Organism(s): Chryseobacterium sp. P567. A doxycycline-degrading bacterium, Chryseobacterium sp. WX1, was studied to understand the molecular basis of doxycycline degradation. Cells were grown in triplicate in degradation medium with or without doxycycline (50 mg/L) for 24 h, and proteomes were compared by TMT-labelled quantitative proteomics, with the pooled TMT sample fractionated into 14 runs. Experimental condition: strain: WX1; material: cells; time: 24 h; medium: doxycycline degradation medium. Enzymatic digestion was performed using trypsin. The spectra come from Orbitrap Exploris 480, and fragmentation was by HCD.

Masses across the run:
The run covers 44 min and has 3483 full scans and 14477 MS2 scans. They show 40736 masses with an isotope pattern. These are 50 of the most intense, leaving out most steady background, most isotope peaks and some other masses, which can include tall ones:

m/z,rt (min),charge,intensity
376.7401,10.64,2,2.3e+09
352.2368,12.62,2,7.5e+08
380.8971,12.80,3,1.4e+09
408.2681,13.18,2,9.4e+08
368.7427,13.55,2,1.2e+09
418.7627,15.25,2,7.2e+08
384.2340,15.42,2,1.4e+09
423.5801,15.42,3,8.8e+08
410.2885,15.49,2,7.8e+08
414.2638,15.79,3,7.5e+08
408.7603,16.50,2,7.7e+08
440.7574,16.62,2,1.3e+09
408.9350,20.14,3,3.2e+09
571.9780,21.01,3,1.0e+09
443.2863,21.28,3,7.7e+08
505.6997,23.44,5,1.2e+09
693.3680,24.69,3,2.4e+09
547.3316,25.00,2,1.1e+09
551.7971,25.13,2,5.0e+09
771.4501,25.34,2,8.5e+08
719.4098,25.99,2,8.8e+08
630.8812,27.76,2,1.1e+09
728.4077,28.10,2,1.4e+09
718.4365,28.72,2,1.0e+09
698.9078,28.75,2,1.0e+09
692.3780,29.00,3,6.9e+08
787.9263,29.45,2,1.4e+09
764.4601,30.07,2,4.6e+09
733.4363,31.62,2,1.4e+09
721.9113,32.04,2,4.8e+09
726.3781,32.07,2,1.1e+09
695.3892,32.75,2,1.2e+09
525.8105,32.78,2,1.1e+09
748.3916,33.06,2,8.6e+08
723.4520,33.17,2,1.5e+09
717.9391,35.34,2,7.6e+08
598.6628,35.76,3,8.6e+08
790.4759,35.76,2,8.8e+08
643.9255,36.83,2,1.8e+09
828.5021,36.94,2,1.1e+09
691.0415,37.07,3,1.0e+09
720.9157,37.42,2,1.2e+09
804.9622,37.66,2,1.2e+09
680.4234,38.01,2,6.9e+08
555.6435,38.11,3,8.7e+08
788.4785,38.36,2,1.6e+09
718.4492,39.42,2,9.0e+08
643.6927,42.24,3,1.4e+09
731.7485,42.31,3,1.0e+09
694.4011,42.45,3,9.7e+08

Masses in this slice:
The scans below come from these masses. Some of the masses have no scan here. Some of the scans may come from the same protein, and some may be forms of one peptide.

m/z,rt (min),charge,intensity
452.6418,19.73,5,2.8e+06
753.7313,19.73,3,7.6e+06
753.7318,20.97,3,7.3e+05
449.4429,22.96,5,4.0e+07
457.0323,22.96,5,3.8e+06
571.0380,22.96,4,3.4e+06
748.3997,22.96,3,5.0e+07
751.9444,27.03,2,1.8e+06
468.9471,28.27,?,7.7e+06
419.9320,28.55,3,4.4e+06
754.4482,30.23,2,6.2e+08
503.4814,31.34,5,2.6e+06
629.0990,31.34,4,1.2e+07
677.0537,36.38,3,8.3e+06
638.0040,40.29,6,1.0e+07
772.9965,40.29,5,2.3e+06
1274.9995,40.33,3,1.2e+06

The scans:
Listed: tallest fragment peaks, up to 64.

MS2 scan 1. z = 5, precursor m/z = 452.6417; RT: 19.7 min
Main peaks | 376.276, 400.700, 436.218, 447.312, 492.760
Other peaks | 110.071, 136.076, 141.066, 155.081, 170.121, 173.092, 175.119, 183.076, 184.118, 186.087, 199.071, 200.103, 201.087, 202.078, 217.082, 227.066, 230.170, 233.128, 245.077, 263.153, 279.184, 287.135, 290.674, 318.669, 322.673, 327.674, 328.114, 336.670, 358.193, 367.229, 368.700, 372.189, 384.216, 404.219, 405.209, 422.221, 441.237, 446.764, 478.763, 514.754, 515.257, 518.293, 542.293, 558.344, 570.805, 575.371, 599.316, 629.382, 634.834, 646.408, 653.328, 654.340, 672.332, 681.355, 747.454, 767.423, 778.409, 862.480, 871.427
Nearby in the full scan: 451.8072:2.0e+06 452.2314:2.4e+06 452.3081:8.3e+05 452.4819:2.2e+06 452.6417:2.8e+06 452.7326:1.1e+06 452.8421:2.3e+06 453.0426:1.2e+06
Peak assignments:
m/z 376.276: y1
m/z 447.312: y2
m/z 575.371: y3
m/z 646.408: y4
m/z 747.454: y5
m/z 862.480: y6
m/z 672.332: b4
m/z 336.670: b4^2
m/z 372.189: b5^2
m/z 400.700: b6^2
m/z 871.427: b7
m/z 436.218: b7^2
m/z 492.760: b8^2
m/z 542.293: b9^2
m/z 570.805: b10^2
m/z 599.316: b11^2
m/z 634.834: b12^2
m/z 558.344: y3-NH3
m/z 629.382: y4-NH3
m/z 155.081: internal-TA-H2O
m/z 173.092: internal-TA
m/z 183.076: internal-AE-H2O
m/z 186.087: internal-GGA
m/z 199.071: internal-DT-H2O
m/z 200.103: internal-AQ
m/z 201.087: internal-AE
m/z 217.082: internal-DT
m/z 227.066: internal-ED-H2O
m/z 245.077: internal-ED
m/z 110.071: immonium H
m/z 230.170: whole tag
Top candidate: [+229.1629]-TM[+15.9949]GHAGAIVGGAEDTAQAK[+229.1629], 99%
Source protein: Succinate--CoA ligase [ADP-forming] subunit alpha (sucD, A0A1Z3W3T2, Chryseobacterium indologenes)

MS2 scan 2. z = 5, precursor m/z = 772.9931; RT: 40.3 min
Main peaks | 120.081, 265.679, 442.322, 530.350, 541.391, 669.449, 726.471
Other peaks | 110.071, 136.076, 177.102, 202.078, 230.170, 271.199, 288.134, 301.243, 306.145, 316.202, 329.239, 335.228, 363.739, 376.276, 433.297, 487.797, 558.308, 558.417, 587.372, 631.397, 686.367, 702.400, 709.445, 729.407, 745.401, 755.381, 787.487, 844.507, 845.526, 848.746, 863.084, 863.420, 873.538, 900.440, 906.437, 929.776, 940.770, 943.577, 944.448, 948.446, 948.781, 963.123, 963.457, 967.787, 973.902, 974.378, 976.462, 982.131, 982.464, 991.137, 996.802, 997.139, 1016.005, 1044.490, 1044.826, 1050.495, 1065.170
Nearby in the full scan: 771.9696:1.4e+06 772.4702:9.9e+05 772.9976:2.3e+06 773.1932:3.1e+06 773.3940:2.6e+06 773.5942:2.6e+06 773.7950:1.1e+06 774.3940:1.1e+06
Peak assignments:
m/z 376.276: y1
m/z 433.297: y2
m/z 530.350: y3
m/z 265.679: y3^2
m/z 631.397: y4
m/z 316.202: y4^2
m/z 787.487: y6
m/z 844.507: y7
m/z 943.577: y8
m/z 863.084: y23^3
m/z 963.123: y26^3
m/z 996.802: y27^3
m/z 329.239: b1
m/z 442.322: b2
m/z 541.391: b3
m/z 669.449: b4
m/z 726.471: b5
m/z 873.538: b6
m/z 709.445: b5-NH3
m/z 301.243: a1
m/z 288.134: internal-GFT-H2O
m/z 306.145: internal-GFT
m/z 110.071: immonium H
m/z 120.081: immonium F
m/z 136.076: immonium Y
m/z 230.170: whole tag
m/z 863.420: y23^3 isotope
m/z 963.457: y26^3 isotope
Top candidate: [+229.1629]-VIVQGFTGNEGTFHAGQMIEYGTNVVGGVTPGK[+229.1629], carrying a calcium ion in place of two protons (+37.947 Da) at an undetermined site, 40% or anything else, 60%
Source protein: Succinate--CoA ligase [ADP-forming] subunit alpha (sucD, A0A1Z3W3T2, Chryseobacterium indologenes), if the peptide is right

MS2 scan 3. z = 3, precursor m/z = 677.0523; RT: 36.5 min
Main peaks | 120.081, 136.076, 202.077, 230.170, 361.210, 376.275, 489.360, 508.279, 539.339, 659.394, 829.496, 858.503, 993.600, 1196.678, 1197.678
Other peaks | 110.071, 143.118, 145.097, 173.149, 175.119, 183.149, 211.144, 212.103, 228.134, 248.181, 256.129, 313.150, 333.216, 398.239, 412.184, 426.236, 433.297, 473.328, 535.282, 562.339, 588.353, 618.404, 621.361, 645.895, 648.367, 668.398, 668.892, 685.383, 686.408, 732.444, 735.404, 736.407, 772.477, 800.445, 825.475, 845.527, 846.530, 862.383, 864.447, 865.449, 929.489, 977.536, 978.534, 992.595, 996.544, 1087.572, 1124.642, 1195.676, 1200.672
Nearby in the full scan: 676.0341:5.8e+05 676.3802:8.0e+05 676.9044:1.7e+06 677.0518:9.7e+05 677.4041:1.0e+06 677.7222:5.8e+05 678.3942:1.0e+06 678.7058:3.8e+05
Peak assignments:
m/z 175.119: y1
m/z 535.282: y5
m/z 648.367: y6
m/z 858.503: y8
m/z 1087.572: y11
m/z 588.353: b4
m/z 659.394: b5
m/z 772.477: b6
m/z 829.496: b7
m/z 230.170: whole tag
Top candidate: [+229.1629]-GISTAIGIGGDPIIGTTTR, 99%
Source protein: Succinate--CoA ligase [ADP-forming] subunit alpha (sucD, A0A1Z3W3T2, Chryseobacterium indologenes)

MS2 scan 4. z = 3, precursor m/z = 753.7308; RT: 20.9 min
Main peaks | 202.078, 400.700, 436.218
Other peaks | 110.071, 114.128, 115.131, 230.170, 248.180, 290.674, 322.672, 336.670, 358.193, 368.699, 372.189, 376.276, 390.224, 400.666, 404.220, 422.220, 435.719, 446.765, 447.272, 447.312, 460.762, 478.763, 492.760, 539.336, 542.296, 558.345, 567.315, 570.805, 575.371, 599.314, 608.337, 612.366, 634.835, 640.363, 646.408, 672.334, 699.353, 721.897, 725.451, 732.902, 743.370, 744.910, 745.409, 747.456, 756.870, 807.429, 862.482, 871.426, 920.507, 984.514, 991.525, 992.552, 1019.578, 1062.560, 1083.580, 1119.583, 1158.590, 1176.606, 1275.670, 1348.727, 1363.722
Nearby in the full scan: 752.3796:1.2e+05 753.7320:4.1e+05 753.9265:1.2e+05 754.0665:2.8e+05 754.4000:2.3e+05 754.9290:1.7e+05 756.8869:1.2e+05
Same neutral mass as scan 1, at another charge. Shared peaks include scan 1's b11^2, b12^2, y1, y2, y3, y4, y5 and y6.
Peak assignments:
m/z 376.276: y1
m/z 447.312: y2
m/z 575.371: y3
m/z 646.408: y4
m/z 747.456: y5
m/z 862.482: y6
m/z 991.525: y7
m/z 1062.560: y8
m/z 1119.583: y9
m/z 1176.606: y10
m/z 1275.670: y11
m/z 672.334: b4
m/z 336.670: b4^2
m/z 743.370: b5
m/z 372.189: b5^2
m/z 400.700: b6^2
m/z 871.426: b7
m/z 436.218: b7^2
m/z 984.514: b8
m/z 492.760: b8^2
m/z 1083.580: b9
m/z 542.296: b9^2
m/z 570.805: b10^2
m/z 599.314: b11^2
m/z 634.835: b12^2
m/z 699.353: b13^2
m/z 756.870: b14^2
m/z 558.345: y3-NH3
m/z 1158.590: y10-H2O
m/z 608.337: b4-CH4SO
m/z 807.429: b7-CH4SO
m/z 1019.578: b9-CH4SO
m/z 110.071: immonium H
m/z 230.170: whole tag
Top candidate: [+229.1629]-TM[+15.9949]GHAGAIVGGAEDTAQAK[+229.1629], 99%
Source protein: Succinate--CoA ligase [ADP-forming] subunit alpha (sucD, A0A1Z3W3T2, Chryseobacterium indologenes)

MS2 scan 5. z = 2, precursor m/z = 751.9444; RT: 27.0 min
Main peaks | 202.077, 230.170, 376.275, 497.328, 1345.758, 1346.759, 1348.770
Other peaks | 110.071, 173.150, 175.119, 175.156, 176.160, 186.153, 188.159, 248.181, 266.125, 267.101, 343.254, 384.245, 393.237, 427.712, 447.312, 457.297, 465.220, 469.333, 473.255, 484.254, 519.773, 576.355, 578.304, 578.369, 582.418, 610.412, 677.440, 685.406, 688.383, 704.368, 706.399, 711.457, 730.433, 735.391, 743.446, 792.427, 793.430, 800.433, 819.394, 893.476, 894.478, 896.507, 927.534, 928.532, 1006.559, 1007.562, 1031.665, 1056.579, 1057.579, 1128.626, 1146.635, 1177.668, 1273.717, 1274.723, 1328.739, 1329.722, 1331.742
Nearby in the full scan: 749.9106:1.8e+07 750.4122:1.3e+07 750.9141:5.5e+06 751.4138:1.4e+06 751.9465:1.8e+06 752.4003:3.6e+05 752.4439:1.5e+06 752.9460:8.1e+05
Peak assignments:
m/z 376.275: y1
m/z 447.312: y2
m/z 576.355: y3
m/z 792.427: y5
m/z 893.476: y6
m/z 1006.559: y7
m/z 384.245: b2
m/z 497.328: b3
m/z 610.412: b4
m/z 711.457: b5
m/z 927.534: b7
m/z 1056.579: b8
m/z 469.333: a3
m/z 582.418: a4
m/z 230.170: whole tag
m/z 793.430: y5 isotope
m/z 928.532: b7 isotope
Top candidate: [+229.1629]-PGIITSEEAK[+229.1629], 99%
Source protein: Succinate--CoA ligase [ADP-forming] subunit alpha (sucD, A0A1Z3W3T2, Chryseobacterium indologenes)

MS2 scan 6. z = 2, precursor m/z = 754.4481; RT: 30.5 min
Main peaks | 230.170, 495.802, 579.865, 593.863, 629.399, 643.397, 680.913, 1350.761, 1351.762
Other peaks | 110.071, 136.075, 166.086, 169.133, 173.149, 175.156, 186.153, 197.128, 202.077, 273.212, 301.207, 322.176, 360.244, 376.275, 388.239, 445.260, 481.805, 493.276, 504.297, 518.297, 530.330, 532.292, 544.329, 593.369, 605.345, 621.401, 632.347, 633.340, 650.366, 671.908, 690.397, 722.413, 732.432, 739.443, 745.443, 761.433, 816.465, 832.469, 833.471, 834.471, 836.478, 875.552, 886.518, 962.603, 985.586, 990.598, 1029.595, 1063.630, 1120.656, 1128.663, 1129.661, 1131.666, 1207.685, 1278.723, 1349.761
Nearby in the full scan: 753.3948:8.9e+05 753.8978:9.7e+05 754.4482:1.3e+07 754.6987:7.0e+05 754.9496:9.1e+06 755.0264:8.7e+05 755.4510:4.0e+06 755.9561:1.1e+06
Peak assignments:
m/z 166.086: y1
m/z 322.176: y3
m/z 518.297: y5
m/z 875.552: y6
m/z 1063.630: y8
m/z 1120.656: y9
m/z 1207.685: y10
m/z 301.207: b1
m/z 388.239: b2
m/z 445.260: b3
m/z 532.292: b4
m/z 633.340: b5
m/z 990.598: b6
m/z 495.802: b6^2
m/z 544.329: b7^2
m/z 593.863: b8^2
m/z 643.397: b9^2
m/z 671.908: b10^2
m/z 273.212: a1
m/z 360.244: a2
m/z 504.297: a4
m/z 605.345: a5
m/z 962.603: a6
m/z 745.443: prec-H2O^2
m/z 169.133: internal-PV-CO
m/z 197.128: internal-PV
m/z 230.170: whole tag
Top candidate: [+229.1629]-ASGSTK[+229.1629]PVVGF, 99%
Source protein: Succinate--CoA ligase [ADP-forming] subunit alpha (sucD, A0A1Z3W3T2, Chryseobacterium indologenes)

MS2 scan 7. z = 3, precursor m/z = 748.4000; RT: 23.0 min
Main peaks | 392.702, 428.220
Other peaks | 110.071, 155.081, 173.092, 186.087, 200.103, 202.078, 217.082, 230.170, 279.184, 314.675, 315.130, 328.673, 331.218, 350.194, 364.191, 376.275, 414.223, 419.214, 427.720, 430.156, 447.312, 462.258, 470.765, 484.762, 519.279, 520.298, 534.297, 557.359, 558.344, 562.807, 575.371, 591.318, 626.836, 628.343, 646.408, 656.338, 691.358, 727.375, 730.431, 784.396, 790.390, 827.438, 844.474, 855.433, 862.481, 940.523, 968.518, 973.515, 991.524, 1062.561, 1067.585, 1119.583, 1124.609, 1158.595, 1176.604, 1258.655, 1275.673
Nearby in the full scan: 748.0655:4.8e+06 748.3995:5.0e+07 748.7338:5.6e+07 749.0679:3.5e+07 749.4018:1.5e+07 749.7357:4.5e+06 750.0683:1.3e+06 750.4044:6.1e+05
Against scan 4, this peptide measures about 15.99 Da lighter. Shared peaks include scan 4's y3, y4, y6, y7, y8, y9, y10 and y11. Moved by the same mass, divided by the ion's charge: that scan's b4 to 656.338, b4^2 to 328.673, b5 to 727.375, b5^2 to 364.191, b6^2 to 392.702.
Peak assignments:
m/z 376.275: y1
m/z 447.312: y2
m/z 575.371: y3
m/z 646.408: y4
m/z 862.481: y6
m/z 991.524: y7
m/z 1062.561: y8
m/z 1119.583: y9
m/z 1176.604: y10
m/z 1275.673: y11
m/z 331.218: b1
m/z 462.258: b2
m/z 519.279: b3
m/z 656.338: b4
m/z 328.673: b4^2
m/z 727.375: b5
m/z 364.191: b5^2
m/z 784.396: b6
m/z 392.702: b6^2
m/z 855.433: b7
m/z 428.220: b7^2
m/z 968.518: b8
m/z 484.762: b8^2
m/z 1067.585: b9
m/z 534.297: b9^2
m/z 1124.609: b10
m/z 562.807: b10^2
m/z 591.318: b11^2
m/z 626.836: b12^2
m/z 691.358: b13^2
m/z 557.359: y3-H2O
m/z 558.344: y3-NH3
m/z 730.431: y5-NH3
m/z 844.474: y6-H2O
m/z 973.515: y7-H2O
m/z 1158.595: y10-H2O
m/z 1258.655: y11-NH3
m/z 419.214: b7-H2O^2
m/z 790.390: b15-H2O^2
m/z 628.343: a4
m/z 827.438: a7
m/z 940.523: a8
m/z 155.081: internal-TA-H2O
m/z 173.092: internal-TA
m/z 186.087: internal-GGA
m/z 200.103: internal-AQ
m/z 217.082: internal-DT
m/z 315.130: internal-GGAE
m/z 110.071: immonium H
m/z 230.170: whole tag
Top candidate: [+229.1629]-TMGHAGAIVGGAEDTAQAK[+229.1629], 99%
Source protein: Succinate--CoA ligase [ADP-forming] subunit alpha (sucD, A0A1Z3W3T2, Chryseobacterium indologenes)

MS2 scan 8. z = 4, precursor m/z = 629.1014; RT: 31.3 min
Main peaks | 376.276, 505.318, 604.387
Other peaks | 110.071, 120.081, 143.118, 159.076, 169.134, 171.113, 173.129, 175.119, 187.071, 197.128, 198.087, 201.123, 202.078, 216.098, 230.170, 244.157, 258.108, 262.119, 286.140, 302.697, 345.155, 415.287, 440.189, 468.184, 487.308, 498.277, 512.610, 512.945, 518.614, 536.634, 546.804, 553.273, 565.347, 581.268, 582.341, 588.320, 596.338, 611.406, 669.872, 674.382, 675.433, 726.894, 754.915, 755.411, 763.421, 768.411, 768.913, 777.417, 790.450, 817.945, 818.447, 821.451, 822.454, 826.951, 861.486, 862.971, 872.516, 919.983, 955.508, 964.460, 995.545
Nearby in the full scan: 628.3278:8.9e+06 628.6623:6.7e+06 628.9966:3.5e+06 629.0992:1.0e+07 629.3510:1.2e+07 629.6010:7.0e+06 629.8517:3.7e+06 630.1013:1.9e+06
Peak assignments:
m/z 376.276: y1
m/z 505.318: y2
m/z 604.387: y3
m/z 302.697: y3^2
m/z 790.450: y5
m/z 861.486: y6
m/z 468.184: b5
m/z 581.268: b6
m/z 995.545: b8
m/z 498.277: b8^2
m/z 546.804: b9^2
m/z 596.338: b10^2
m/z 669.872: b11^2
m/z 726.894: b12^2
m/z 777.417: b13^2
m/z 518.614: b13^3
m/z 826.951: b14^2
m/z 919.983: b16^2
m/z 955.508: b17^2
m/z 487.308: y2-H2O
m/z 244.157: y2-H2O^2
m/z 768.411: b13-H2O^2
m/z 817.945: b14-H2O^2
m/z 440.189: a5
m/z 553.273: a6
m/z 143.118: internal-LG-CO
m/z 159.076: internal-AD-CO
m/z 169.134: internal-PV-CO
m/z 171.113: internal-LG
m/z 173.129: internal-TV-CO
m/z 187.071: internal-AD
m/z 197.128: internal-PV
m/z 198.087: internal-NT-H2O
m/z 201.123: internal-TV
m/z 216.098: internal-NT
m/z 258.108: internal-ADA
m/z 262.119: internal-FN
m/z 286.140: internal-VAD
m/z 415.287: internal-GK[+229.1629]
m/z 611.406: internal-GK[+229.1629]PV
m/z 110.071: immonium H
m/z 120.081: immonium F
m/z 230.170: whole tag
m/z 768.913: b13-H2O^2 isotope
m/z 818.447: b14-H2O^2 isotope
Top candidate: GGSEHLGK[+229.1629]PVFNTVADAVEK[+229.1629], 99%
Source protein: Succinate--CoA ligase [ADP-forming] subunit alpha (sucD, A0A1Z3W3T2, Chryseobacterium indologenes)

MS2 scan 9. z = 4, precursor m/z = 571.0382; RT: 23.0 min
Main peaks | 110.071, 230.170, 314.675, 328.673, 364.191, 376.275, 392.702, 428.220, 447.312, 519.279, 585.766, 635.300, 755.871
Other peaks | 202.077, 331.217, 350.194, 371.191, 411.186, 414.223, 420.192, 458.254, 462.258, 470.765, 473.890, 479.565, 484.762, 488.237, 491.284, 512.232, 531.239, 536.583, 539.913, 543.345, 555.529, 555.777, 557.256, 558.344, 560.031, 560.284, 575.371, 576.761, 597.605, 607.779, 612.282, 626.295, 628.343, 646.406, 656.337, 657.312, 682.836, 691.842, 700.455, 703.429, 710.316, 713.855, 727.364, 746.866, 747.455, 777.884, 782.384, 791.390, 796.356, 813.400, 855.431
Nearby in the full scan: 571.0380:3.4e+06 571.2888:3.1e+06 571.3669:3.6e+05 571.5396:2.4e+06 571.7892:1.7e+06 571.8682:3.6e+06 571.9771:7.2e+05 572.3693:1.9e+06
Compared with scan 7, the neutral mass is about 37.95 Da heavier. Shared peaks include that scan's b6^2, b7, b7^2, b8^2, y1, y2, y3 and y4.
Peak assignments:
m/z 376.275: y1
m/z 447.312: y2
m/z 575.371: y3
m/z 646.406: y4
m/z 747.455: y5
m/z 607.779: y10^2
m/z 657.312: y11^2
m/z 713.855: y12^2
m/z 777.884: y14^2
m/z 813.400: y15^2
m/z 331.217: b1
m/z 462.258: b2
m/z 519.279: b3
m/z 656.337: b4
m/z 328.673: b4^2
m/z 364.191: b5^2
m/z 392.702: b6^2
m/z 855.431: b7
m/z 428.220: b7^2
m/z 484.762: b8^2
m/z 558.344: y3-NH3
m/z 491.284: a3
m/z 628.343: a4
m/z 110.071: immonium H
m/z 230.170: whole tag
Top candidate: [+229.1629]-TMGHAGAIVGGAEDTAQAK[+229.1629] and a calcium ion in place of two protons (+37.947 Da), position not fixed by the fragments, 90%
Source protein: Succinate--CoA ligase [ADP-forming] subunit alpha (sucD, A0A1Z3W3T2, Chryseobacterium indologenes)

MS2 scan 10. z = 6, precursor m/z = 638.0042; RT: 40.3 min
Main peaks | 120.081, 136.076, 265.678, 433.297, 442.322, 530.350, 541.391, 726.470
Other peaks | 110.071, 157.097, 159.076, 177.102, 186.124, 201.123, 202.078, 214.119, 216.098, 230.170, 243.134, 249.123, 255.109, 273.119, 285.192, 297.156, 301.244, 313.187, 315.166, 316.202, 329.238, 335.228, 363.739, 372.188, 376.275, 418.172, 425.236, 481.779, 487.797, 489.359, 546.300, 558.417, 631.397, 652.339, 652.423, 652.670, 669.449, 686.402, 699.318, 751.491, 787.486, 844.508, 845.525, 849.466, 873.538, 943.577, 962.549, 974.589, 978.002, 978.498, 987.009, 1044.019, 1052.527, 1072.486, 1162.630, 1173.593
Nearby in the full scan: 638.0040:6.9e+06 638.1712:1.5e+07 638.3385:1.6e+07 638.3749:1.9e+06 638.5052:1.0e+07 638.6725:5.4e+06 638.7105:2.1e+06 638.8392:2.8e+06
Peak assignments:
m/z 376.275: y1
m/z 433.297: y2
m/z 530.350: y3
m/z 265.678: y3^2
m/z 631.397: y4
m/z 316.202: y4^2
m/z 787.486: y6
m/z 844.508: y7
m/z 943.577: y8
m/z 329.238: b1
m/z 442.322: b2
m/z 541.391: b3
m/z 669.449: b4
m/z 726.470: b5
m/z 873.538: b6
m/z 974.589: b7
m/z 987.009: b17^2
m/z 1052.527: b18^2
m/z 1173.593: b20^2
m/z 652.423: b4-NH3
m/z 978.002: b17-H2O^2
m/z 978.498: b17-NH3^2
m/z 1044.019: b18-NH3^2
m/z 301.244: a1
m/z 157.097: internal-VG
m/z 159.076: internal-TG
m/z 186.124: internal-NV-CO
m/z 201.123: internal-VT
m/z 214.119: internal-NV
m/z 216.098: internal-TN
m/z 243.134: internal-IE
m/z 249.123: internal-FT
m/z 255.109: internal-TGN-H2O
m/z 273.119: internal-TGN
m/z 297.156: internal-TNV-H2O
m/z 313.187: internal-NVV
m/z 315.166: internal-TNV
m/z 372.188: internal-GTNV
m/z 110.071: immonium H
m/z 120.081: immonium F
m/z 136.076: immonium Y
m/z 230.170: whole tag
Top candidate: [+229.1629]-VIVQGFTGNEGTFHAGQMIEYGTNVVGGVTPGK[+229.1629], 99%
Source protein: Succinate--CoA ligase [ADP-forming] subunit alpha (sucD, A0A1Z3W3T2, Chryseobacterium indologenes)

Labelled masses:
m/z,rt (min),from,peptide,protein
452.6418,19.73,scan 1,[+229.1629]-TM[+15.9949]GHAGAIVGGAEDTAQAK[+229.1629],sucD
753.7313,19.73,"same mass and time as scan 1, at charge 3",[+229.1629]-TM[+15.9949]GHAGAIVGGAEDTAQAK[+229.1629],sucD
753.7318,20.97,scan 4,[+229.1629]-TM[+15.9949]GHAGAIVGGAEDTAQAK[+229.1629],sucD
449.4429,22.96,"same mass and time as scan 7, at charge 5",[+229.1629]-TMGHAGAIVGGAEDTAQAK[+229.1629],sucD
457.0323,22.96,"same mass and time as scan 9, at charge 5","[+229.1629]-TMGHAGAIVGGAEDTAQAK[+229.1629] plus a calcium ion in place of two protons (+37.947 Da), site not determined",sucD
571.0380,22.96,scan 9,[+229.1629]-TMGHAGAIVGGAEDTAQAK[+229.1629] with a calcium ion in place of two protons (+37.947 Da); the site is not settled,sucD
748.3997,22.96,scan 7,[+229.1629]-TMGHAGAIVGGAEDTAQAK[+229.1629],sucD
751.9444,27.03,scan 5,[+229.1629]-PGIITSEEAK[+229.1629],sucD
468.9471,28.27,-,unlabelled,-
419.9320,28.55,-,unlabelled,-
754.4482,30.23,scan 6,[+229.1629]-ASGSTK[+229.1629]PVVGF,sucD
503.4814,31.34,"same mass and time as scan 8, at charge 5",GGSEHLGK[+229.1629]PVFNTVADAVEK[+229.1629],sucD
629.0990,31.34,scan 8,GGSEHLGK[+229.1629]PVFNTVADAVEK[+229.1629],sucD
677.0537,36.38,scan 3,[+229.1629]-GISTAIGIGGDPIIGTTTR,sucD
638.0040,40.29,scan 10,[+229.1629]-VIVQGFTGNEGTFHAGQMIEYGTNVVGGVTPGK[+229.1629],sucD
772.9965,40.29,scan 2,"[+229.1629]-VIVQGFTGNEGTFHAGQMIEYGTNVVGGVTPGK[+229.1629] and a calcium ion in place of two protons (+37.947 Da), position not fixed by the fragments (only a guess)","sucD, if the peptide is right"
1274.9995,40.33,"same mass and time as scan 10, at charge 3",[+229.1629]-VIVQGFTGNEGTFHAGQMIEYGTNVVGGVTPGK[+229.1629],sucD

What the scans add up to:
- Scans 1, 3, 4, 5, 6, 7, 8, 9 and 10: 6 peptides of Succinate--CoA ligase [ADP-forming] subunit alpha (sucD, A0A1Z3W3T2, Chryseobacterium indologenes). These scans cover residues 11-63, 125-134, 171-189, 224-234 and 245-263 of its 290 residues. Scan 2 may belong here too.